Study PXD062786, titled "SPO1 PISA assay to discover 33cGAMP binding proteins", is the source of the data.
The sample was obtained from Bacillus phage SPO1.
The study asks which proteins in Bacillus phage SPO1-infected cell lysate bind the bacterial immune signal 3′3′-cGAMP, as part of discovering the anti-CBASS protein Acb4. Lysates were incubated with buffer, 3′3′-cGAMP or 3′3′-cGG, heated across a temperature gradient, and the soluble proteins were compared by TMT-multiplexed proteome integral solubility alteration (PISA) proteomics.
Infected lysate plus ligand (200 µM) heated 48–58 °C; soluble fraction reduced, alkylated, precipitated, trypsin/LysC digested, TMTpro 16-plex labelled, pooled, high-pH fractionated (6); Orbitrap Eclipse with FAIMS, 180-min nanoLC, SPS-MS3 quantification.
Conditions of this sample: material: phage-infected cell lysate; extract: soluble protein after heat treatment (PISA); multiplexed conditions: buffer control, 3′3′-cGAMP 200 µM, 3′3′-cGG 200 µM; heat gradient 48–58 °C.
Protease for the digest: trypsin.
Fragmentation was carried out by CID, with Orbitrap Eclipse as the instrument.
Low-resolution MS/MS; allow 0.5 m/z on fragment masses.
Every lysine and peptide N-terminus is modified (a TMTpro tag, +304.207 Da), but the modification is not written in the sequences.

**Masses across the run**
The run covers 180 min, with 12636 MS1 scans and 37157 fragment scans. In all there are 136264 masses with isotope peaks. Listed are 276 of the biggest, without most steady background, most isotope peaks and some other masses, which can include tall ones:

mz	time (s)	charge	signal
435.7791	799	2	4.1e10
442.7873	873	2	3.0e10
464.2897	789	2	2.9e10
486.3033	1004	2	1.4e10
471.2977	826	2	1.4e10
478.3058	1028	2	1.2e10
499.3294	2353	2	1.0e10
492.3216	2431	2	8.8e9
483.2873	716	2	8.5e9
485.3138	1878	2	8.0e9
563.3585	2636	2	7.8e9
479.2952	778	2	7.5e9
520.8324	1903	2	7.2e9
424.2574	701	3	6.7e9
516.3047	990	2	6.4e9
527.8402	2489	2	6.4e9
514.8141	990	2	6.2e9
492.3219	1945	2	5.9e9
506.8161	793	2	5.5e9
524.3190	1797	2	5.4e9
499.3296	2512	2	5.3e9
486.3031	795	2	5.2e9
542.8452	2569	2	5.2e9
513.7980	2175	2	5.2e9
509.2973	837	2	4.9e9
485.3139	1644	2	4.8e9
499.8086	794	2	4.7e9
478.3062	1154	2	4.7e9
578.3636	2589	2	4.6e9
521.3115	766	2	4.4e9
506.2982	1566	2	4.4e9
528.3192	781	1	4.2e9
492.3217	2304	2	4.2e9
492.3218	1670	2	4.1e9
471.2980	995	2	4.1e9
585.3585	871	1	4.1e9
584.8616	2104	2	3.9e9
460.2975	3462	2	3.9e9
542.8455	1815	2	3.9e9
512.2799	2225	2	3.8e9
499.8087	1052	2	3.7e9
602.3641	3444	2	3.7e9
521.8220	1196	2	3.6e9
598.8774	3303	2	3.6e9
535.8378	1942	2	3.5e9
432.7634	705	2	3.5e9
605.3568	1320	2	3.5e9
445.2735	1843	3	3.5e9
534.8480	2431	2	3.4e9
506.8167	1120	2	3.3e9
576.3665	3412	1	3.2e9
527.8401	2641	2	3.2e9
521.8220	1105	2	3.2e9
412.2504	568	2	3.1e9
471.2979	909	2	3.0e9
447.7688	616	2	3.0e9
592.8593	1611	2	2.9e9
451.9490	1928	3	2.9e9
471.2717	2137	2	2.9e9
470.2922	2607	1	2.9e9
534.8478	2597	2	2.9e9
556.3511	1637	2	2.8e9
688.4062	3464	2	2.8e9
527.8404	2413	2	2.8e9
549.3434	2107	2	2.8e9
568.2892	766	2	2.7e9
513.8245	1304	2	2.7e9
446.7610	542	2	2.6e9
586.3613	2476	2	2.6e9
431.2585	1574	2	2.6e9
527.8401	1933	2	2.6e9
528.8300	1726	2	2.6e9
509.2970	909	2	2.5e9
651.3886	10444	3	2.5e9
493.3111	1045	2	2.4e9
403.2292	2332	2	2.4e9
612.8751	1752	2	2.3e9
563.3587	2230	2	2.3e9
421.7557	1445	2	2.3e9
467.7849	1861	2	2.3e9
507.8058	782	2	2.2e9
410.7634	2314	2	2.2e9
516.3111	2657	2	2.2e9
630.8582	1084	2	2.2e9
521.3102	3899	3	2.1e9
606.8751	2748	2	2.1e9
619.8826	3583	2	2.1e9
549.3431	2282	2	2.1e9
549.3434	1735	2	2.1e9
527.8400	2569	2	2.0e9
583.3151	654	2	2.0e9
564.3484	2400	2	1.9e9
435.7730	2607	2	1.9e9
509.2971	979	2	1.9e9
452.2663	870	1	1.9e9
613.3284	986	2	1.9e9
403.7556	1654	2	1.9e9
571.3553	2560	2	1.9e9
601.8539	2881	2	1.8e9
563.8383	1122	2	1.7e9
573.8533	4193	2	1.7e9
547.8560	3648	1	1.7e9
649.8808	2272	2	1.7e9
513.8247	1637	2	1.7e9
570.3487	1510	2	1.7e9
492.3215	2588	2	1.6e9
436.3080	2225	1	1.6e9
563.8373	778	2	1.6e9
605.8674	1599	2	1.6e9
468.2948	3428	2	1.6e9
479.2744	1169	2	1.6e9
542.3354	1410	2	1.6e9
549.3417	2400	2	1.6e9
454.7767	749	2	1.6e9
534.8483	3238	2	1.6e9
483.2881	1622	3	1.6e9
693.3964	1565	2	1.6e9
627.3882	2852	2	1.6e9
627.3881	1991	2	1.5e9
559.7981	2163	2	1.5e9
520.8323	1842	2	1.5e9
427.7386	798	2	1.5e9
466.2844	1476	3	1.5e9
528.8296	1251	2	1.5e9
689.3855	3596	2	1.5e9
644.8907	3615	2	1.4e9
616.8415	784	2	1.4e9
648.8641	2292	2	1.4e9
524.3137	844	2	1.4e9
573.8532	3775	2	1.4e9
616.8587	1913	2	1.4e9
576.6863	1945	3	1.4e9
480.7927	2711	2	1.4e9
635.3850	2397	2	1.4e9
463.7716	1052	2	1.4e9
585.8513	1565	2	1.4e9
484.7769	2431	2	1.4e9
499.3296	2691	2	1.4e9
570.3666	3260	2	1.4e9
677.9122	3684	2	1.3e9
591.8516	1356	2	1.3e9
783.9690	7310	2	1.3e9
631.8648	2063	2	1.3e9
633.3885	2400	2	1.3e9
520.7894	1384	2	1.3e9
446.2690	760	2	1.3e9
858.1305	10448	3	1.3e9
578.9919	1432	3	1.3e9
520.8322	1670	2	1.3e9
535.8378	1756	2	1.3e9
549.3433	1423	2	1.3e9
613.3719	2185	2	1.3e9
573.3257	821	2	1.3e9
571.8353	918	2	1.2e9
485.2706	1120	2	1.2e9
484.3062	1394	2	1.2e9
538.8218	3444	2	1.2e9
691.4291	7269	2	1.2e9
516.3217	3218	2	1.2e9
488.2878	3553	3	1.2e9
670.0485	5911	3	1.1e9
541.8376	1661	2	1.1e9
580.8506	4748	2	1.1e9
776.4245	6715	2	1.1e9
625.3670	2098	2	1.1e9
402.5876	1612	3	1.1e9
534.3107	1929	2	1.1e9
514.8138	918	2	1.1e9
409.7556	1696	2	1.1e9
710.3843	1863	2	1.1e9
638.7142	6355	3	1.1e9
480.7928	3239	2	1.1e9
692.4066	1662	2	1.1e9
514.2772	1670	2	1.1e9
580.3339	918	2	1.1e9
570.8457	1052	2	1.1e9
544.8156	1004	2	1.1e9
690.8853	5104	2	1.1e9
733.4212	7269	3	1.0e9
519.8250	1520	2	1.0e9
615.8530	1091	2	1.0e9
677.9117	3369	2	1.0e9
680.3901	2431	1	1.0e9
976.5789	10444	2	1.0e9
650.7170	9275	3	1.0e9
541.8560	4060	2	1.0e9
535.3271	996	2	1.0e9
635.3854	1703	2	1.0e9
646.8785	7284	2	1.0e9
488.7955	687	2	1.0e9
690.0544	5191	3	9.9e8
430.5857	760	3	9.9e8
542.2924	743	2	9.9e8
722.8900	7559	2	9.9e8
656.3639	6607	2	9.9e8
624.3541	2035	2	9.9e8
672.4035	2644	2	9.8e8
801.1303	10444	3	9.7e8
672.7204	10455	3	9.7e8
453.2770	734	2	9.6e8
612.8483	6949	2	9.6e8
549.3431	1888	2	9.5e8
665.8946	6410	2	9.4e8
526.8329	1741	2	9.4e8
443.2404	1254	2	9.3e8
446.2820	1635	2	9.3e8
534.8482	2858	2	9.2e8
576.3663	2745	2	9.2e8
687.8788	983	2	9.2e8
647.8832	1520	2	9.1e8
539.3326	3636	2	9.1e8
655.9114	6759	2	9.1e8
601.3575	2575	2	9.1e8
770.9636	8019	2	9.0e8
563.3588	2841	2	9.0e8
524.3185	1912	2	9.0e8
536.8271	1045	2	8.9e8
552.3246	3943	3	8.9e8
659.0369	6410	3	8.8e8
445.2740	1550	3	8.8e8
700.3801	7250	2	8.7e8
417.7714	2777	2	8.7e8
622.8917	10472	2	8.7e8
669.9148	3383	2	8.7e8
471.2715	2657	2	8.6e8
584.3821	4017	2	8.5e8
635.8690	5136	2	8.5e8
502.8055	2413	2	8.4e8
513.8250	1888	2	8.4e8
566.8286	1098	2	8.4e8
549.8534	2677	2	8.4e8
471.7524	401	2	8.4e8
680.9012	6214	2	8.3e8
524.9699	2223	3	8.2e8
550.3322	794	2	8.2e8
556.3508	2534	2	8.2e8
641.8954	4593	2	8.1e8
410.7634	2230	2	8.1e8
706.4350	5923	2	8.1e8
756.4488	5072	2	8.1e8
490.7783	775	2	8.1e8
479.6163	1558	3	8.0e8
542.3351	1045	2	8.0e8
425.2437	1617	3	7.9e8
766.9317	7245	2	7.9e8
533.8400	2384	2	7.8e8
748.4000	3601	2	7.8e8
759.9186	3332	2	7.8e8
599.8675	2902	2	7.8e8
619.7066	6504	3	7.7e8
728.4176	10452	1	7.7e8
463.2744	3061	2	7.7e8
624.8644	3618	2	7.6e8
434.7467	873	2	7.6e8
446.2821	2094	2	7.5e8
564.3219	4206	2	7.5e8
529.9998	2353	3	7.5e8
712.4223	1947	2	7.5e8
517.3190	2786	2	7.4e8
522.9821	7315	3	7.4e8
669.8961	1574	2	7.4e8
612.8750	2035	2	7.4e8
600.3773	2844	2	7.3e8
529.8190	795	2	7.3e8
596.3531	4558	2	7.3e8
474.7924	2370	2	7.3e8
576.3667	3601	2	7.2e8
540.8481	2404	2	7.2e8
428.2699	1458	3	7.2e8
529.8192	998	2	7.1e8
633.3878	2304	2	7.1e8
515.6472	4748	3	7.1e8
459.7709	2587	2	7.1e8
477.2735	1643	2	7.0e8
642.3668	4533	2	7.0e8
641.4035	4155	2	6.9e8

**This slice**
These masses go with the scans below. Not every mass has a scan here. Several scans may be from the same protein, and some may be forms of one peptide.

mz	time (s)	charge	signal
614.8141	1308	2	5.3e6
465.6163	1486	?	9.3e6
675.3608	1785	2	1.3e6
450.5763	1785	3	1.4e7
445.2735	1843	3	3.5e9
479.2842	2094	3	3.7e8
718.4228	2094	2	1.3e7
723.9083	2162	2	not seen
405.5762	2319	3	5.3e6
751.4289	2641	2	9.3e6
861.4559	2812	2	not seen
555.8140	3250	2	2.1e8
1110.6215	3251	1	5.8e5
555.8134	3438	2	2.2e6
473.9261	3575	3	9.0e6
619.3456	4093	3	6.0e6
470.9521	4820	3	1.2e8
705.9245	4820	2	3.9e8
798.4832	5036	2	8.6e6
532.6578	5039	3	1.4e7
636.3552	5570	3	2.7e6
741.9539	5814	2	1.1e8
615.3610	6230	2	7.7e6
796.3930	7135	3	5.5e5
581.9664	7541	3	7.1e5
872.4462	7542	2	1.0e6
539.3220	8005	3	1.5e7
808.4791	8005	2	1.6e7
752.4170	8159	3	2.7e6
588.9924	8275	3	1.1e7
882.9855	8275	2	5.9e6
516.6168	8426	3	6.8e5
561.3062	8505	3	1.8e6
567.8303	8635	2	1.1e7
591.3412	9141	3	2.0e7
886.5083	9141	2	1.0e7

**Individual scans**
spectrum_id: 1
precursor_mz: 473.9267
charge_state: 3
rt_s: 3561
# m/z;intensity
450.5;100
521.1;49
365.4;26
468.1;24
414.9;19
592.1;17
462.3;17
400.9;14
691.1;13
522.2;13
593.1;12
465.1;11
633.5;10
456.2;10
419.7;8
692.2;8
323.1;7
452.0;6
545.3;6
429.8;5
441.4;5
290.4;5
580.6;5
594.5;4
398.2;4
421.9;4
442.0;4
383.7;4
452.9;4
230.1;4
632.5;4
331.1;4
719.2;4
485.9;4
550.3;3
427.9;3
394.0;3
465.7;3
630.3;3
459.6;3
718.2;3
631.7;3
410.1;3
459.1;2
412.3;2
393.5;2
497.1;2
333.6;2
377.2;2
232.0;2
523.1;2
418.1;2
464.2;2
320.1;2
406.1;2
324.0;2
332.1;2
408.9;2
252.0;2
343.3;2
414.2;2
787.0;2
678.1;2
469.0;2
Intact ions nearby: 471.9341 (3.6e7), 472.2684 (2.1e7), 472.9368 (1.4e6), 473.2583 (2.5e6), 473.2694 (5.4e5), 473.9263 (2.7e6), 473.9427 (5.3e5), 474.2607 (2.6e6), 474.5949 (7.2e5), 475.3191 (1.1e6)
Shortlist:
  TDLGHNFVGR, probability 95%
Annotation: 232.0 -> y_2 +GR, 331.1 -> y_3 +V, 592.1 -> y_5 +NF, 365.4 -> y_6^2 +H, 450.5 -> y_8^2 +LG, 521.1 -> b_2 +TD, 691.1 -> b_4 +LG, 414.9 -> b_5^2 +H, 468.1 -> p-H2O^3, 522.2 -> b_2 M+1, 692.2 -> b_4 M+1

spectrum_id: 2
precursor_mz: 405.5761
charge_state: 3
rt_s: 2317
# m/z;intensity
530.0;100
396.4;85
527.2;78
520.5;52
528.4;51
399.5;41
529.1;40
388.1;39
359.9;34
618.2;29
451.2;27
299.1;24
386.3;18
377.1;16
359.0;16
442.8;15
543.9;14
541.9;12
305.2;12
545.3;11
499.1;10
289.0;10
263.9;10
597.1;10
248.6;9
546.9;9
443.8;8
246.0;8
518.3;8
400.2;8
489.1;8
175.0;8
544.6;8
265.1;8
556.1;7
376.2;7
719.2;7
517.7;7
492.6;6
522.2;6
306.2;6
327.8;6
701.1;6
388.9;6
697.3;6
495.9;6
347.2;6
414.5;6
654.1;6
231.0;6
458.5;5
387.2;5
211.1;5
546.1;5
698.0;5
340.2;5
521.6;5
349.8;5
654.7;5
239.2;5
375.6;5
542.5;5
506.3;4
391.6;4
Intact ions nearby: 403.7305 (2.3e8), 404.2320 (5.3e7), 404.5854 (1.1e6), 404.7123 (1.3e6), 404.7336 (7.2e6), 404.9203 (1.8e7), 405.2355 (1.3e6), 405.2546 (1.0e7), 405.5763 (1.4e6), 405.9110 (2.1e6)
Shortlist:
  ALETHLAR, probability 95%
Annotation: 175.0 -> y_1 +R, 246.0 -> y_2 +A, 359.0 -> y_3 +L, 248.6 -> y_4^2 +H, 597.1 -> y_5 +T, 299.1 -> y_5^2, 376.2 -> b_1 +A, 489.1 -> b_2 +L, 618.2 -> b_3 +E, 719.2 -> b_4 +T, 359.9 -> b_4^2, 520.5 -> b_7^2 +HLA, 399.5 -> p-H2O^3

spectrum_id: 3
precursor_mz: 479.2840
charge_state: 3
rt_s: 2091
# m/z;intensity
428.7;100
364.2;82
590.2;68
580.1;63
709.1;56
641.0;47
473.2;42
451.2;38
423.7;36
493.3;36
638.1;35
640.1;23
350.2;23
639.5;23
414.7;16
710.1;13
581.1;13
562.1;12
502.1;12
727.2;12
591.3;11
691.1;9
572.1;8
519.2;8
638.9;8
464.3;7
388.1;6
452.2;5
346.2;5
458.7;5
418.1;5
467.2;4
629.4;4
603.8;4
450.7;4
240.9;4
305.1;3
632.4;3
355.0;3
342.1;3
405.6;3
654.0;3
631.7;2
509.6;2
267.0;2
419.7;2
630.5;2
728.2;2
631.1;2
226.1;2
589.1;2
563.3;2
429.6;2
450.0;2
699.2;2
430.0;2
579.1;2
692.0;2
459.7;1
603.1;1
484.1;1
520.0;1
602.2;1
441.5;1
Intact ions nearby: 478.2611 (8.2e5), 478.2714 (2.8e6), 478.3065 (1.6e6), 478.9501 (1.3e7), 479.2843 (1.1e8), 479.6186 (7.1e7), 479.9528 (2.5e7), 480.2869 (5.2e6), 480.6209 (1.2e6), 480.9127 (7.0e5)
Shortlist:
  LTAHEEK, probability 99%
Annotation: 451.2 -> y_1 +K, 580.1 -> y_2 +E, 709.1 -> y_3 +E, 423.7 -> y_4^2 +H, 509.6 -> y_6^2 +TA, 418.1 -> b_1 +L, 519.2 -> b_2 +T, 590.2 -> b_3 +A, 727.2 -> b_4 +H, 364.2 -> b_4^2, 428.7 -> b_5^2 +E, 493.3 -> b_6^2 +E, 691.1 -> y_3-H2O, 414.7 -> y_4-H2O^2, 572.1 -> b_3-H2O, 562.1 -> a_3 or y_2-H2O, 473.2 -> p-H2O^3, 452.2 -> y_1 M+1, 520.0 -> b_2 M+1, 581.1 -> y_2 M+1, 591.3 -> b_3 M+1, 692.0 -> y_3-H2O M+1, 710.1 -> y_3 M+1, 728.2 -> b_4 M+1

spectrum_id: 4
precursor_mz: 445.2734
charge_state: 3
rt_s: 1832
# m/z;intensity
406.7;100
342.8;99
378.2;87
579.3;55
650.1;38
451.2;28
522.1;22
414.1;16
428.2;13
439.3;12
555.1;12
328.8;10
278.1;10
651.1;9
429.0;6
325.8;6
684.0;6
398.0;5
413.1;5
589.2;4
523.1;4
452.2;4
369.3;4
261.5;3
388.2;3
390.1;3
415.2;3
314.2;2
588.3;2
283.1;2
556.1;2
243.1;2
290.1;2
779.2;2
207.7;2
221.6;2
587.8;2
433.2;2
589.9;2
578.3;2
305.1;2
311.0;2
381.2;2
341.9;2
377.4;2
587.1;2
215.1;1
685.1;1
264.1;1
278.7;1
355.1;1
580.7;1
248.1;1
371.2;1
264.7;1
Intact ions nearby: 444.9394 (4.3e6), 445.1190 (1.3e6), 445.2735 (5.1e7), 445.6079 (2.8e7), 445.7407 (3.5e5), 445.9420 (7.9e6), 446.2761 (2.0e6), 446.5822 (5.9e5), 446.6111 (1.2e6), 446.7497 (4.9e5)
Shortlist:
  HLEAGAK, probability 65%
  HIEAGAK, probability 35%
These differ only by I and L, which have the same mass.
Annotation for the first candidate: 451.2 -> y_1 +K, 522.1 -> y_2 +A, 261.5 -> y_2^2, 579.3 -> y_3 +G, 290.1 -> y_3^2, 650.1 -> y_4 +A, 325.8 -> y_4^2, 779.2 -> y_5 +E, 390.1 -> y_5^2, 221.6 -> b_1^2 +H, 555.1 -> b_2 +L, 278.1 -> b_2^2, 342.8 -> b_3^2 +E, 378.2 -> b_4^2 +A, 406.7 -> b_5^2 +G, 414.1 -> a_1, 439.3 -> p-H2O^3, 452.2 -> y_1 M+1, 523.1 -> y_2 M+1, 556.1 -> b_2 M+1, 651.1 -> y_4 M+1

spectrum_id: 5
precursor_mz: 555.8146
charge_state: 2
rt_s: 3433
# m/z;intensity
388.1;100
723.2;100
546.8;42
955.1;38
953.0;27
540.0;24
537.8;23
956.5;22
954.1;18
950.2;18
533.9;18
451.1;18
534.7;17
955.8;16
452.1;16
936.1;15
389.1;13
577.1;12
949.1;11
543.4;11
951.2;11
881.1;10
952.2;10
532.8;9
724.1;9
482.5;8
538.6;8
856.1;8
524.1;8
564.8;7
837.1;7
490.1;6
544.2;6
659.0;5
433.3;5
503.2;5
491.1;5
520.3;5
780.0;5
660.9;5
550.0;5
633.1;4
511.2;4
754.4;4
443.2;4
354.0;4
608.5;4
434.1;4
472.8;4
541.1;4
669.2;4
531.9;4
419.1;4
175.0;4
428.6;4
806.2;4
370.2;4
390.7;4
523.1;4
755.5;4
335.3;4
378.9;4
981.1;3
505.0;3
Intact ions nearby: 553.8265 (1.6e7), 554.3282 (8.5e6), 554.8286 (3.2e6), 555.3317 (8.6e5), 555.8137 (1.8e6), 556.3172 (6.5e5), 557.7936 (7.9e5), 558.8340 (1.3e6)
Shortlist:
  NDVFVGR, probability 90%
Annotation: 175.0 -> y_1 +R, 577.1 -> y_5, 419.1 -> b_1 +N, 533.9 -> b_2 +D, 633.1 -> b_3 +V, 936.1 -> b_6 +FVG, 546.8 -> p-H2O^2

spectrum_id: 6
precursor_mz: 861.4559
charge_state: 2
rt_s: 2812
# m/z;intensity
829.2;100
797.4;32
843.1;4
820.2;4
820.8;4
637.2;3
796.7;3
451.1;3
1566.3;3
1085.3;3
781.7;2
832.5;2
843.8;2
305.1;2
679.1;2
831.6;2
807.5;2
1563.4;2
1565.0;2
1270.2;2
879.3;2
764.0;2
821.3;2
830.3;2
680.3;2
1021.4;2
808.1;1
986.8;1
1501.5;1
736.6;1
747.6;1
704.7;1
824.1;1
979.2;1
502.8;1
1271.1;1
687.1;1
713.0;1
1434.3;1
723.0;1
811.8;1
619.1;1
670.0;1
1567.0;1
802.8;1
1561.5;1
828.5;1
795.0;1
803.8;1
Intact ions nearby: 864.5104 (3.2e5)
Shortlist:
  M[Oxidation]GSM[Oxidation]GSVVGEK, probability 90%
Annotation: 451.1 -> y_1 +K, 637.2 -> y_3 +GE, 1085.3 -> b_8

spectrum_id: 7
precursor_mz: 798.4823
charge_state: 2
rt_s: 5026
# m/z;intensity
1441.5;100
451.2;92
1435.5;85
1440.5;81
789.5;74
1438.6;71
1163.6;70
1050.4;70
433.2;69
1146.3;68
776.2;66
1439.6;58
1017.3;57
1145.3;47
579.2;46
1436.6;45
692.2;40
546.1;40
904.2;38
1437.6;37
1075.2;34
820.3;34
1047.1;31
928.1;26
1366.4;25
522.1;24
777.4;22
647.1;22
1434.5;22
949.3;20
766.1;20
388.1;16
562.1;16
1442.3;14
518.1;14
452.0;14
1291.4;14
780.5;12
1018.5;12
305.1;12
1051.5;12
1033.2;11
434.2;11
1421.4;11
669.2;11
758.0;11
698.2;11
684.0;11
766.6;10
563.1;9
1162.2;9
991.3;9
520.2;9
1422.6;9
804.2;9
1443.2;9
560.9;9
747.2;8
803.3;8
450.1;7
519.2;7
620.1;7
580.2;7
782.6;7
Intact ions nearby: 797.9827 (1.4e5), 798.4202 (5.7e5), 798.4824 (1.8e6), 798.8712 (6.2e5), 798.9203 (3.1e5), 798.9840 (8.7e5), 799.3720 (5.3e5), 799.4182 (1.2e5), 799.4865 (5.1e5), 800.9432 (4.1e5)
Shortlist:
  QITEQLQK, probability 99%
Annotation: 451.2 -> y_1 +K, 579.2 -> y_2 +Q, 692.2 -> y_3 +L, 820.3 -> y_4 +Q, 949.3 -> y_5 +E, 1050.4 -> y_6 +T, 1163.6 -> y_7 +I, 546.1 -> b_2 +QI, 647.1 -> b_3 +T, 776.2 -> b_4 +E, 904.2 -> b_5 +Q, 1017.3 -> b_6 +L, 1145.3 -> b_7 +Q, 562.1 -> y_2-NH3, 803.3 -> y_4-NH3, 518.1 -> a_2, 433.2 -> b_1 or y_1-H2O, 789.5 -> p-H2O^2, 452.0 -> y_1 M+1, 580.2 -> y_2 M+1, 777.4 -> b_4 M+1, 1051.5 -> y_6 M+1

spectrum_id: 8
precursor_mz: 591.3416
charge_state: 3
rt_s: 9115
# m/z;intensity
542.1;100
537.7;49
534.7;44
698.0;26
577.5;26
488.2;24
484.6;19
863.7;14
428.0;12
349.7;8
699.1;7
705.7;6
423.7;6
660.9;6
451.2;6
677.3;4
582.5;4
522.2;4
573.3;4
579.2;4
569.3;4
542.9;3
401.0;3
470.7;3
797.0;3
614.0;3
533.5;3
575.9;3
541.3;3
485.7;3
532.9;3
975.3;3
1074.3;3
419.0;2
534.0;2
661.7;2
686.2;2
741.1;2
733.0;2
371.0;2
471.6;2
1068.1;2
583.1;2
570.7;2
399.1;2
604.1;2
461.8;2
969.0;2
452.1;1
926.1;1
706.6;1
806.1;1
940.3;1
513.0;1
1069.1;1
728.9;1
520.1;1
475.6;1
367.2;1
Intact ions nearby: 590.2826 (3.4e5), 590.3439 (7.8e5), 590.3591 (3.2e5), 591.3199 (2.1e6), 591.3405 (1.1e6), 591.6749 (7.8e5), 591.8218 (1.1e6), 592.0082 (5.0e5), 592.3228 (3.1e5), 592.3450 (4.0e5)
Shortlist:
  SIEVIEVPSIPER, probability 90%
Annotation: 401.0 -> y_3 +PER, 698.0 -> y_6 +PSI, 349.7 -> y_6^2, 975.3 -> b_6, 488.2 -> b_6^2, 1074.3 -> b_7 +V, 537.7 -> b_7^2, 686.2 -> b_10^2 +PSI, 577.5 -> b_8-H2O^2 or b_8-NH3^2, 699.1 -> y_6 M+1

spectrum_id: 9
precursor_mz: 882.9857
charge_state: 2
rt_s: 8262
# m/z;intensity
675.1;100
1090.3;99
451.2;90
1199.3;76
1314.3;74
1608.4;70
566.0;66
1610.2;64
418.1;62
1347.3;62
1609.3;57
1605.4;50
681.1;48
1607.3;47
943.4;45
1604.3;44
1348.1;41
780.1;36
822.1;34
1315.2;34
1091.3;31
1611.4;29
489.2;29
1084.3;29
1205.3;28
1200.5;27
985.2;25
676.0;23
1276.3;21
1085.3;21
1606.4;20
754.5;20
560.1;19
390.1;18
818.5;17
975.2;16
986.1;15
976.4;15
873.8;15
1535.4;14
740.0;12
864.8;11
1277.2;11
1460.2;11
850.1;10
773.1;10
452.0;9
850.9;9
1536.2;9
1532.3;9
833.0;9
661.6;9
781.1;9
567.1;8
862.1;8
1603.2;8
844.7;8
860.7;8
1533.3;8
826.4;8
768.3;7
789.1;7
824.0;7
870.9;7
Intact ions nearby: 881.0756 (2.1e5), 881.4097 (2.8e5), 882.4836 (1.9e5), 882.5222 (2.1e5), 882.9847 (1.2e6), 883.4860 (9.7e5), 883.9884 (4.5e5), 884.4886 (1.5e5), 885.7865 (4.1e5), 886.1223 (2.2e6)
Shortlist:
  IAADFYVDDK, probability 99%
From: Gp30.2 (30.2, B6V2J4)
Annotation: 451.2 -> y_1 +K, 566.0 -> y_2 +D, 681.1 -> y_3 +D, 780.1 -> y_4 +V, 943.4 -> y_5 +Y, 1090.3 -> y_6 +F, 1205.3 -> y_7 +D, 1276.3 -> y_8 +A, 1347.3 -> y_9 +A, 418.1 -> b_1 +I, 489.2 -> b_2 +A, 560.1 -> b_3 +A, 675.1 -> b_4 +D, 822.1 -> b_5 +F, 985.2 -> b_6 +Y, 1084.3 -> b_7 +V, 1199.3 -> b_8 +D, 1314.3 -> b_9 +D, 390.1 -> a_1, 873.8 -> p-H2O^2, 452.0 -> y_1 M+1, 567.1 -> y_2 M+1, 676.0 -> b_4 M+1, 781.1 -> y_4 M+1, 986.1 -> b_6 M+1, 1085.3 -> b_7 M+1, 1091.3 -> y_6 M+1, 1277.2 -> y_8 M+1, 1315.2 -> b_9 M+1, 1348.1 -> y_9 M+1

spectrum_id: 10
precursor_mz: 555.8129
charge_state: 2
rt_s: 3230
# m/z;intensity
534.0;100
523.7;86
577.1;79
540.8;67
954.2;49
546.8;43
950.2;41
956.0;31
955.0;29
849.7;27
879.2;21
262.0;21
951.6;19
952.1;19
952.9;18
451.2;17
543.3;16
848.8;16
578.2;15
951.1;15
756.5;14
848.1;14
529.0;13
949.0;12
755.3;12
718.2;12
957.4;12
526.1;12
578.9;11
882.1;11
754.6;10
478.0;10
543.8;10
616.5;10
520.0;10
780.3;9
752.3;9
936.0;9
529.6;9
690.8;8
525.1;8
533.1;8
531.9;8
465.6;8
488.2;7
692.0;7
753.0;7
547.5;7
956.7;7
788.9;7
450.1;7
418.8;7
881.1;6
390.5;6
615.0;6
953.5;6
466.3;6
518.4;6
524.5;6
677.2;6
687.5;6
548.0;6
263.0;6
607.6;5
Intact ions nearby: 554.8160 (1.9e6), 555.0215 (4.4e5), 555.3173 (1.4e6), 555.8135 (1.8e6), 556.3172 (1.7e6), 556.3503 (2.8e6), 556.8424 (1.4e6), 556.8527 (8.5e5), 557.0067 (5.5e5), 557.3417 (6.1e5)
Shortlist:
  NDVFVGR, probability 95%
Annotation: 478.0 -> y_4, 577.1 -> y_5 +V, 534.0 -> b_2 +ND, 780.3 -> b_4 +VF, 879.2 -> b_5 +V, 615.0 -> b_3-H2O, 546.8 -> p-H2O^2, 578.2 -> y_5 M+1

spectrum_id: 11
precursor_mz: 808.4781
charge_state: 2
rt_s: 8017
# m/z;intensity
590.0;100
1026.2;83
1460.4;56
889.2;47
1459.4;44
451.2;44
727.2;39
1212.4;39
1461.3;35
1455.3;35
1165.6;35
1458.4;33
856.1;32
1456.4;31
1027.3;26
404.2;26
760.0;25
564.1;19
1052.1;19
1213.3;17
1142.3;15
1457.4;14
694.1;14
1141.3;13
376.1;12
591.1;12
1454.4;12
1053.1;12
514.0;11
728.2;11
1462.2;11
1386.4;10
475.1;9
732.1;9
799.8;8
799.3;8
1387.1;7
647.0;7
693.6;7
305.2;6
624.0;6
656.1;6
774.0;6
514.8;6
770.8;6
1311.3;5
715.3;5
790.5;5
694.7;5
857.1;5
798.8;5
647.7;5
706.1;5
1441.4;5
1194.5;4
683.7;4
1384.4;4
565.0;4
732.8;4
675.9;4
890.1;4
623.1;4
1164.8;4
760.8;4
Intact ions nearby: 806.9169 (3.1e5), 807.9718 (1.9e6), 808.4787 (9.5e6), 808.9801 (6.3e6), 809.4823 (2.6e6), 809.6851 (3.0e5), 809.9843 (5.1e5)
Shortlist:
  VADGIEYLK, probability 99%
From: Gp21.8 (21.8, B6V2S7)
Annotation: 451.2 -> y_1 +K, 564.1 -> y_2 +L, 727.2 -> y_3 +Y, 856.1 -> y_4 +E, 1026.2 -> y_6 +GI, 514.0 -> y_6^2, 1141.3 -> y_7 +D, 1212.4 -> y_8 +A, 404.2 -> b_1 +V, 475.1 -> b_2 +A, 590.0 -> b_3 +D, 647.0 -> b_4 +G, 760.0 -> b_5 +I, 889.2 -> b_6 +E, 1052.1 -> b_7 +Y, 1165.6 -> b_8 +L, 1194.5 -> y_8-H2O, 376.1 -> a_1, 732.1 -> a_5, 799.3 -> p-H2O^2, 565.0 -> y_2 M+1, 591.1 -> b_3 M+1, 728.2 -> y_3 M+1, 760.8 -> b_5 M+1, 857.1 -> y_4 M+1, 890.1 -> b_6 M+1, 1027.3 -> y_6 M+1, 1053.1 -> b_7 M+1, 1213.3 -> y_8 M+1

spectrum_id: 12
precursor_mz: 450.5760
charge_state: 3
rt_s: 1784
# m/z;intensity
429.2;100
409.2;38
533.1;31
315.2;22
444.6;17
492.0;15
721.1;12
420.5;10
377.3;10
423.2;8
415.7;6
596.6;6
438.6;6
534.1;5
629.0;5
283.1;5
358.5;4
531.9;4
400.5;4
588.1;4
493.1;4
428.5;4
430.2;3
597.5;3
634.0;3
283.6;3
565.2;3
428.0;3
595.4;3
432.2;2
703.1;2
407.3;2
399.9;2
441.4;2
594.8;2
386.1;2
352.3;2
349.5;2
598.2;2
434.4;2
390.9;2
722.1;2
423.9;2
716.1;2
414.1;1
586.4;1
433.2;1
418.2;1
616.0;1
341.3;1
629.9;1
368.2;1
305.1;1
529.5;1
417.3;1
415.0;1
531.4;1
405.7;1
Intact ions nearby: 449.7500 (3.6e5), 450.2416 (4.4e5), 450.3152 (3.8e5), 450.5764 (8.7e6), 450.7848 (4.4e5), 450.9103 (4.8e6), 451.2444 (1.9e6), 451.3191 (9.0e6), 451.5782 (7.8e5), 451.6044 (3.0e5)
Shortlist:
  LDTSHGM[Oxidation]IR, probability 98%
Annotation: 492.0 -> y_4, 315.2 -> y_5^2 +H, 358.5 -> y_6^2 +S, 409.2 -> y_7^2 +T, 533.1 -> b_2 +LD, 721.1 -> b_4 +TS, 588.1 -> b_8^2, 420.5 -> b_5-H2O^2, 444.6 -> p-H2O^3, 493.1 -> y_4 M+1, 534.1 -> b_2 M+1, 722.1 -> b_4 M+1

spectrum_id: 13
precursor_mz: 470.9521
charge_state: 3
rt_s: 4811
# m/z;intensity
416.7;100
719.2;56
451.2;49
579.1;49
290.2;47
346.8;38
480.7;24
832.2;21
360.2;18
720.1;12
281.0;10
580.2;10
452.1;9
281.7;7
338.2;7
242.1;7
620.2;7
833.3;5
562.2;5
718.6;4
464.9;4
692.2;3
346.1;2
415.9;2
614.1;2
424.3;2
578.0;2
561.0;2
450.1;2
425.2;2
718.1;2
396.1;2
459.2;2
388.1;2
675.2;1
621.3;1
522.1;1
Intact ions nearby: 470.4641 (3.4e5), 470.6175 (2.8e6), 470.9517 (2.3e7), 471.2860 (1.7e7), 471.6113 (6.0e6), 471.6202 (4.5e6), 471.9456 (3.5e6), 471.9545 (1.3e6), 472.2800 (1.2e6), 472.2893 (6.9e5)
Shortlist:
  ADEVLQK, probability 95%
Annotation: 451.2 -> y_1 +K, 579.1 -> y_2 +Q, 290.2 -> y_2^2, 692.2 -> y_3 +L, 346.8 -> y_3^2, 620.2 -> b_3 +ADE, 719.2 -> b_4 +V, 360.2 -> b_4^2, 832.2 -> b_5 +L, 416.7 -> b_5^2, 480.7 -> b_6^2 +Q, 562.2 -> y_2-NH3, 464.9 -> p-H2O^3, 452.1 -> y_1 M+1, 580.2 -> y_2 M+1, 621.3 -> b_3 M+1, 720.1 -> b_4 M+1, 833.3 -> b_5 M+1

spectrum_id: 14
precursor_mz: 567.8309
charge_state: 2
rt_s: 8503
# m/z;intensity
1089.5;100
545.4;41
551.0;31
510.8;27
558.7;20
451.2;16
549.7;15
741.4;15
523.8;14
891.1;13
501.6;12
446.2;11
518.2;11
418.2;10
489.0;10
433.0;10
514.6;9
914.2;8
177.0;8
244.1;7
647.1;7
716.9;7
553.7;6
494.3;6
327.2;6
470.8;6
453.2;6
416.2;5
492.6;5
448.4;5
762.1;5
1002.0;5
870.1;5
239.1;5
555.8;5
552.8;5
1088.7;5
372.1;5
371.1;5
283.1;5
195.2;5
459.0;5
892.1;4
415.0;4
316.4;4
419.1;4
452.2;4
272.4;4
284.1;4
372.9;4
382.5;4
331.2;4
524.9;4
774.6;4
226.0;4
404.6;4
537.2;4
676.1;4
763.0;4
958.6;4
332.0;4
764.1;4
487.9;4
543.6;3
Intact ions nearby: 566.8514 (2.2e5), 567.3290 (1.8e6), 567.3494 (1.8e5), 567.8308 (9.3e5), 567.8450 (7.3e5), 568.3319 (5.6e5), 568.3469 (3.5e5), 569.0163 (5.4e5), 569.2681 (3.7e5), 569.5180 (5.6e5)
Shortlist: no confident match

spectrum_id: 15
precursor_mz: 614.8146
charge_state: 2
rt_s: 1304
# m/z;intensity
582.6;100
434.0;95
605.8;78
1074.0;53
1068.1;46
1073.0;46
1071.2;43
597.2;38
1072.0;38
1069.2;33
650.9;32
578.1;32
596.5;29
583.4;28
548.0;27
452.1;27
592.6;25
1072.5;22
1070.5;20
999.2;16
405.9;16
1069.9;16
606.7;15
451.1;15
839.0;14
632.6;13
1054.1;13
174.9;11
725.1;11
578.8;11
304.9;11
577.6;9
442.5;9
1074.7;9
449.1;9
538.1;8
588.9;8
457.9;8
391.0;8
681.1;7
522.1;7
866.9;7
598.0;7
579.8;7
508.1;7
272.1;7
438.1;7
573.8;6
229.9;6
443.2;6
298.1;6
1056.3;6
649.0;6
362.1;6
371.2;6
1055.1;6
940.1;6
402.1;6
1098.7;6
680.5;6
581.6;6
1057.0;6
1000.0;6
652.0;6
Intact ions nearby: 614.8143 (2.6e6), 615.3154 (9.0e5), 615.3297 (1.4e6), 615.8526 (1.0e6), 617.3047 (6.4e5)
Shortlist:
  GSEFNTNR, probability 98%
Annotation: 174.9 -> y_1 +R, 650.9 -> y_5, 866.9 -> y_7 +SE, 434.0 -> y_7^2, 362.1 -> b_1 +G, 449.1 -> b_2 +S, 578.1 -> b_3 +E, 725.1 -> b_4 +F, 839.0 -> b_5 +N, 940.1 -> b_6 +T, 1054.1 -> b_7 +N, 605.8 -> p-H2O^2, 652.0 -> y_5 M+1, 1055.1 -> b_7 M+1

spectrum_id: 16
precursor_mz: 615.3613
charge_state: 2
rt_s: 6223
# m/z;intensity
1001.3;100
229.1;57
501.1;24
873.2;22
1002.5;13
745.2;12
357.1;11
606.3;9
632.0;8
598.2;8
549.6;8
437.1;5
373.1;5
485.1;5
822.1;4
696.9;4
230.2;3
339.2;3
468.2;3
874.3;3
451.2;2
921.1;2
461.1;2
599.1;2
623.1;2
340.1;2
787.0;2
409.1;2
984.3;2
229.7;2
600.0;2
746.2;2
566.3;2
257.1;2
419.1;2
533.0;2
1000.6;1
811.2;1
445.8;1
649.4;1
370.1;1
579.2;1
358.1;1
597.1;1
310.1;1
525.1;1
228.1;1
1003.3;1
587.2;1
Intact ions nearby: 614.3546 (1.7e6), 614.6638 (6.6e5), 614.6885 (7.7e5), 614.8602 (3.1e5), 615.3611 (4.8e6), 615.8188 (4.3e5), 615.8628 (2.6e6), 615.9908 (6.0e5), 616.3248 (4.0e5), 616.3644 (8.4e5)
Shortlist:
  NGGVLQQPL, probability 99%
Annotation: 229.1 -> y_2 +PL, 357.1 -> y_3 +Q, 485.1 -> y_4 +Q, 598.2 -> y_5 +L, 632.0 -> b_4, 745.2 -> b_5 +L, 873.2 -> b_6 +Q, 1001.3 -> b_7 +Q, 468.2 -> y_4-NH3, 606.3 -> p-H2O^2, 358.1 -> y_3 M+1, 599.1 -> y_5 M+1, 746.2 -> b_5 M+1, 874.3 -> b_6 M+1, 1002.5 -> b_7 M+1

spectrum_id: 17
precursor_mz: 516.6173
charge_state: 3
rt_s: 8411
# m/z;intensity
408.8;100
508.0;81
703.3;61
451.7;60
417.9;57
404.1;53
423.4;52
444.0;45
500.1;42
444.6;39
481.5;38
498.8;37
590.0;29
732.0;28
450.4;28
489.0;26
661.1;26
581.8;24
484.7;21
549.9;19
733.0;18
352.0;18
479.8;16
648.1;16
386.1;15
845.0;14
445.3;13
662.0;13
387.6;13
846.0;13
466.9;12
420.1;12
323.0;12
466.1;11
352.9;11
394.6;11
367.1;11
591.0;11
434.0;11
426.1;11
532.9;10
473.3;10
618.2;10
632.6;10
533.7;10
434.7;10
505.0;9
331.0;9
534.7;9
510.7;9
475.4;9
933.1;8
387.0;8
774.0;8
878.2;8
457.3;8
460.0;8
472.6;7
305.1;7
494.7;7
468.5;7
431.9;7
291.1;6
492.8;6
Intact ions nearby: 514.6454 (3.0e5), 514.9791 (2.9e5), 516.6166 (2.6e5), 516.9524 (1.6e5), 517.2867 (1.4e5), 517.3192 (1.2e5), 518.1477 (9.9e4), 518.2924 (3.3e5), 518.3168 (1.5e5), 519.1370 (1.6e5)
Shortlist:
  GEVIIAQFTEH, probability 98%
Annotation: 386.1 -> y_3 +TEH, 532.9 -> y_4 +F, 661.1 -> y_5 +Q, 331.0 -> y_5^2, 732.0 -> y_6 +A, 423.4 -> y_7^2 +I, 479.8 -> y_8^2 +I, 590.0 -> b_3 +GEV, 703.3 -> b_4 +I, 408.8 -> b_5^2 +I, 444.0 -> b_6^2 +A, 508.0 -> b_7^2 +Q, 581.8 -> b_8^2 +F, 510.7 -> p-H2O^3, 591.0 -> b_3 M+1, 662.0 -> y_5 M+1

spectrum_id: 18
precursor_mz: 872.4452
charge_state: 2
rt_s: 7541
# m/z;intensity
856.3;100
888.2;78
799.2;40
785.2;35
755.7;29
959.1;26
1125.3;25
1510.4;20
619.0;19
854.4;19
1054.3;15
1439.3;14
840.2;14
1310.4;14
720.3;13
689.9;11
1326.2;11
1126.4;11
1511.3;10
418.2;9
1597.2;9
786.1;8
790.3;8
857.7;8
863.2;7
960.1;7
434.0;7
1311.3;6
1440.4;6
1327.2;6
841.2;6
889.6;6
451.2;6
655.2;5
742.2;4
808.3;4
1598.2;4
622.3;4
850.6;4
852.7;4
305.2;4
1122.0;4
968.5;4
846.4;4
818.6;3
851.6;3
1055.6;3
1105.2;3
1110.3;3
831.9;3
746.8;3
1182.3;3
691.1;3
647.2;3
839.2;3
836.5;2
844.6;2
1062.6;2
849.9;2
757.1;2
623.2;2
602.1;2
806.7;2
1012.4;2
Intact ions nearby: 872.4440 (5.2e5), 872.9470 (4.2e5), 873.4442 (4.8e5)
Shortlist:
  LGFYAPTAGQEASQ, probability 99%
Annotation: 434.0 -> y_4, 619.0 -> y_6 +GQ, 689.9 -> y_7 +A, 888.2 -> y_9 +PT, 959.1 -> y_10 +A, 1326.2 -> y_13 +GFY, 418.2 -> b_1 +L, 622.3 -> b_3 +GF, 785.2 -> b_4 +Y, 856.3 -> b_5 +A, 1054.3 -> b_7 +PT, 1125.3 -> b_8 +A, 1182.3 -> b_9 +G, 1310.4 -> b_10 +Q, 1439.3 -> b_11 +E, 1510.4 -> b_12 +A, 602.1 -> y_6-NH3, 1105.2 -> y_11-NH3, 757.1 -> a_4, 863.2 -> p-H2O^2, 691.1 -> y_7 M+1, 786.1 -> b_4 M+1, 960.1 -> y_10 M+1, 1126.4 -> b_8 M+1, 1311.3 -> b_10 M+1, 1327.2 -> y_13 M+1, 1440.4 -> b_11 M+1, 1511.3 -> b_12 M+1

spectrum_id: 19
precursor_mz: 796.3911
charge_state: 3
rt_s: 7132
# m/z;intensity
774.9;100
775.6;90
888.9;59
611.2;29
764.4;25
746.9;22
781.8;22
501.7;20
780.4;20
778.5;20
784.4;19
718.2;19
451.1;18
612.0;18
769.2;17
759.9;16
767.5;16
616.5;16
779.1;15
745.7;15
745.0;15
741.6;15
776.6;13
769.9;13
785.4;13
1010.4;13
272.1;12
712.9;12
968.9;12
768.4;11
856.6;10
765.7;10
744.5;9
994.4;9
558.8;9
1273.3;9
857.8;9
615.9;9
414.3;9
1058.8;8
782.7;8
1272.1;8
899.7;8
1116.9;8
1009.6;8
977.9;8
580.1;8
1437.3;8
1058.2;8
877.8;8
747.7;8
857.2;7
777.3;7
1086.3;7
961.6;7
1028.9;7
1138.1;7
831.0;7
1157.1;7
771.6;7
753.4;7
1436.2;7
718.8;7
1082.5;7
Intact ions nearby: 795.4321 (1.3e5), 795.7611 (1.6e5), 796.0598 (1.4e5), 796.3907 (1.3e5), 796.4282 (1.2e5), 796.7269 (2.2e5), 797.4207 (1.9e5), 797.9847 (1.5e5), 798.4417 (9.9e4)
Shortlist: none found

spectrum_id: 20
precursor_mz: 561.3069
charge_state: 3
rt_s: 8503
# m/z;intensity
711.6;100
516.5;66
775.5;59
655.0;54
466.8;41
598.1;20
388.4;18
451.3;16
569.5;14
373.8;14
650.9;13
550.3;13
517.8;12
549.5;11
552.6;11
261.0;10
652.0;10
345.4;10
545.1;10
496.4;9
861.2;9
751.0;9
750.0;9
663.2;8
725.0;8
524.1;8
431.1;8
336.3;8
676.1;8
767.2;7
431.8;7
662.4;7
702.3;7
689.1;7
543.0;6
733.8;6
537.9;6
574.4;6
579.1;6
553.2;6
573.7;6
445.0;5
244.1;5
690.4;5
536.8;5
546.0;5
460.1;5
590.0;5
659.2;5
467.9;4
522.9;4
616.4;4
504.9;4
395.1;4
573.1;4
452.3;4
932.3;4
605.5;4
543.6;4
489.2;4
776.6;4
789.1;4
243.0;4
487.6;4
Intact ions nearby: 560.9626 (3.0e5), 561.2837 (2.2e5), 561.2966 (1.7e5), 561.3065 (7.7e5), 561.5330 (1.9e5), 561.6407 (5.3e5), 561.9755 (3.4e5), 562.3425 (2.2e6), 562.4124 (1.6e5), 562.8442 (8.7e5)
Shortlist:
  IATVGDAVNYIQN, probability 90%
Annotation: 261.0 -> y_2 +QN, 373.8 -> y_3 +I, 536.8 -> y_4 +Y, 650.9 -> y_5 +N, 750.0 -> y_6 +V, 489.2 -> b_2 +IA, 590.0 -> b_3 +T, 689.1 -> b_4 +V, 861.2 -> b_6 +GD, 932.3 -> b_7 +A, 466.8 -> b_7^2, 516.5 -> b_8^2 +V, 655.0 -> b_10^2 +NY, 711.6 -> b_11^2 +I, 775.5 -> b_12^2 +Q

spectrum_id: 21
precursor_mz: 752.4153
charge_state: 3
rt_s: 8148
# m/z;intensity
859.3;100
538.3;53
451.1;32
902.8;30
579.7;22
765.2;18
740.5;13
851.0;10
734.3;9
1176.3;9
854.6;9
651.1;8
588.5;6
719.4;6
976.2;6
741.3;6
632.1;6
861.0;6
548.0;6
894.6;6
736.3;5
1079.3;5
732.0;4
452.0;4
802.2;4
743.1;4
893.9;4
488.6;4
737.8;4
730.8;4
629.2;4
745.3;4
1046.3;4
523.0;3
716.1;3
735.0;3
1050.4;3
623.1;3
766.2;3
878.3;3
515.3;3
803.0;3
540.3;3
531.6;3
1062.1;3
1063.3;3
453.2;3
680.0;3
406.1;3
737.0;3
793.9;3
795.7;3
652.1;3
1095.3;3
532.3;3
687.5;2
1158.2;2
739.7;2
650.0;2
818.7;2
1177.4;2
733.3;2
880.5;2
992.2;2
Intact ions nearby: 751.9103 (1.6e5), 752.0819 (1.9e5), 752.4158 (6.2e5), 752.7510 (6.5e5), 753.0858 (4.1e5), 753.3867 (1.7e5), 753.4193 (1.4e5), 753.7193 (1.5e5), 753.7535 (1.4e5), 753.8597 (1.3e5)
Shortlist:
  DLQEDASISNLNLSK, probability 99%
Annotation: 451.1 -> y_1 +K, 538.3 -> y_2 +S, 651.1 -> y_3 +L, 765.2 -> y_4 +N, 878.3 -> y_5 +L, 1079.3 -> y_7 +SN, 733.3 -> y_11^2, 976.2 -> b_6, 1063.3 -> b_7 +S, 1176.3 -> b_8 +I, 859.3 -> b_13^2, 902.8 -> b_14^2 +S, 579.7 -> b_8-H2O^2, 452.0 -> y_1 M+1, 652.1 -> y_3 M+1, 766.2 -> y_4 M+1, 1177.4 -> b_8 M+1

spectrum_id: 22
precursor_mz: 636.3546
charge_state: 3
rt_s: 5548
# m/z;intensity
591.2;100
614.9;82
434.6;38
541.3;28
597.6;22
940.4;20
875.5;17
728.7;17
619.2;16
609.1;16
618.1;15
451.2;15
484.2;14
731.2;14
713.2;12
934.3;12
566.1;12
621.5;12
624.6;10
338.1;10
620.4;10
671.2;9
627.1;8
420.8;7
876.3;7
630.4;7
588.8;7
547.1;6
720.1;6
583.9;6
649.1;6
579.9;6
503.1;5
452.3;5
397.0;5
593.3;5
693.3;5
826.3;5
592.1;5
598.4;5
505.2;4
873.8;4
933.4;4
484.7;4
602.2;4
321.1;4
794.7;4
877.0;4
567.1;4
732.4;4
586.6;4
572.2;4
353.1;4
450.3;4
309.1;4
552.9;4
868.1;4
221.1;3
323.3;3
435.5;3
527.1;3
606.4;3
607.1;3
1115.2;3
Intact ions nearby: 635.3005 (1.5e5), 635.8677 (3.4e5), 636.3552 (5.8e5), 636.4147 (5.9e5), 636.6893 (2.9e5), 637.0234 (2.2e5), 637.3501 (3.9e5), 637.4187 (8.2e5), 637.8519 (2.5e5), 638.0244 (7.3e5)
Shortlist:
  SLPEHVNLM[Oxidation]DK, probability 99%
Annotation: 451.2 -> y_1 +K, 566.1 -> y_2 +D, 713.2 -> y_3 +M[Oxidation], 826.3 -> y_4 +L, 940.4 -> y_5 +N, 505.2 -> b_2 +SL, 602.2 -> b_3 +P, 731.2 -> b_4 +E, 434.6 -> b_5^2 +H, 484.2 -> b_6^2 +V, 541.3 -> b_7^2 +N, 597.6 -> b_8^2 +L, 671.2 -> b_9^2 +M[Oxidation], 728.7 -> b_10^2 +D, 452.3 -> y_1 M+1, 567.1 -> y_2 M+1, 732.4 -> b_4 M+1

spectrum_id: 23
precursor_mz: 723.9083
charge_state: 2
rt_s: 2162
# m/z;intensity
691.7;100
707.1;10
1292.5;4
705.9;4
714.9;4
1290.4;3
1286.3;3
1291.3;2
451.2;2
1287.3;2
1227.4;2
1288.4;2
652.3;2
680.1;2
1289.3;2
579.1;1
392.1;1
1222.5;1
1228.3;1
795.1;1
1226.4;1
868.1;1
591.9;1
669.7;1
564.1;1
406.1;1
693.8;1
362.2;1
Shortlist:
  SIM[Oxidation]SEQK, probability 35%
Annotation: 451.2 -> y_1 +K, 714.9 -> p-H2O^2

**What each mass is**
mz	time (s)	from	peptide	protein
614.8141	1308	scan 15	GSEFNTNR	-
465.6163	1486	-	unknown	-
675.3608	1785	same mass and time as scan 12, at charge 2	LDTSHGM[Oxidation]IR	-
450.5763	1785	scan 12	LDTSHGM[Oxidation]IR	-
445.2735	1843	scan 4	HLEAGAK (I or L uncertain)	-
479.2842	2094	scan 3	LTAHEEK	-
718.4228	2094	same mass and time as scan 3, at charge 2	LTAHEEK	-
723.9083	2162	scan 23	SIM[Oxidation]SEQK (only a guess)	-
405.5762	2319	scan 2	ALETHLAR	-
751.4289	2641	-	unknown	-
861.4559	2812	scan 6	M[Oxidation]GSM[Oxidation]GSVVGEK	-
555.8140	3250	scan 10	NDVFVGR	-
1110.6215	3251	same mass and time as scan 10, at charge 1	NDVFVGR	-
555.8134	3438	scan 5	NDVFVGR	-
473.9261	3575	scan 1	TDLGHNFVGR	-
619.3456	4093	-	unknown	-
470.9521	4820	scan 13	ADEVLQK	-
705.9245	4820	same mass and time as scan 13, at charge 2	ADEVLQK	-
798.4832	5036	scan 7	QITEQLQK	-
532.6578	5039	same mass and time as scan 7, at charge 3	QITEQLQK	-
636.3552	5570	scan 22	SLPEHVNLM[Oxidation]DK	-
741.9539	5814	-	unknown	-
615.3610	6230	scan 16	NGGVLQQPL	-
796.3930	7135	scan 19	unknown	-
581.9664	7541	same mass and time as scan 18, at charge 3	LGFYAPTAGQEASQ	-
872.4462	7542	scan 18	LGFYAPTAGQEASQ	-
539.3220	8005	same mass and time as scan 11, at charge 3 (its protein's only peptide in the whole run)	VADGIEYLK	Gp21.8 (B6V2S7) (rests on one peptide)
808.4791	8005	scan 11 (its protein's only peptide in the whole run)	VADGIEYLK	Gp21.8 (B6V2S7) (rests on one peptide)
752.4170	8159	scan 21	DLQEDASISNLNLSK	-
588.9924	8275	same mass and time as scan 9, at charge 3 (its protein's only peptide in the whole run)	IAADFYVDDK	Gp30.2 (B6V2J4) (rests on one peptide)
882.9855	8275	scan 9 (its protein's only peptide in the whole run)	IAADFYVDDK	Gp30.2 (B6V2J4) (rests on one peptide)
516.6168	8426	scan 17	GEVIIAQFTEH	-
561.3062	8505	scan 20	IATVGDAVNYIQN	-
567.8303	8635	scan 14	unknown	-
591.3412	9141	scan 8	SIEVIEVPSIPER	-
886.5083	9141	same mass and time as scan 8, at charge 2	SIEVIEVPSIPER	-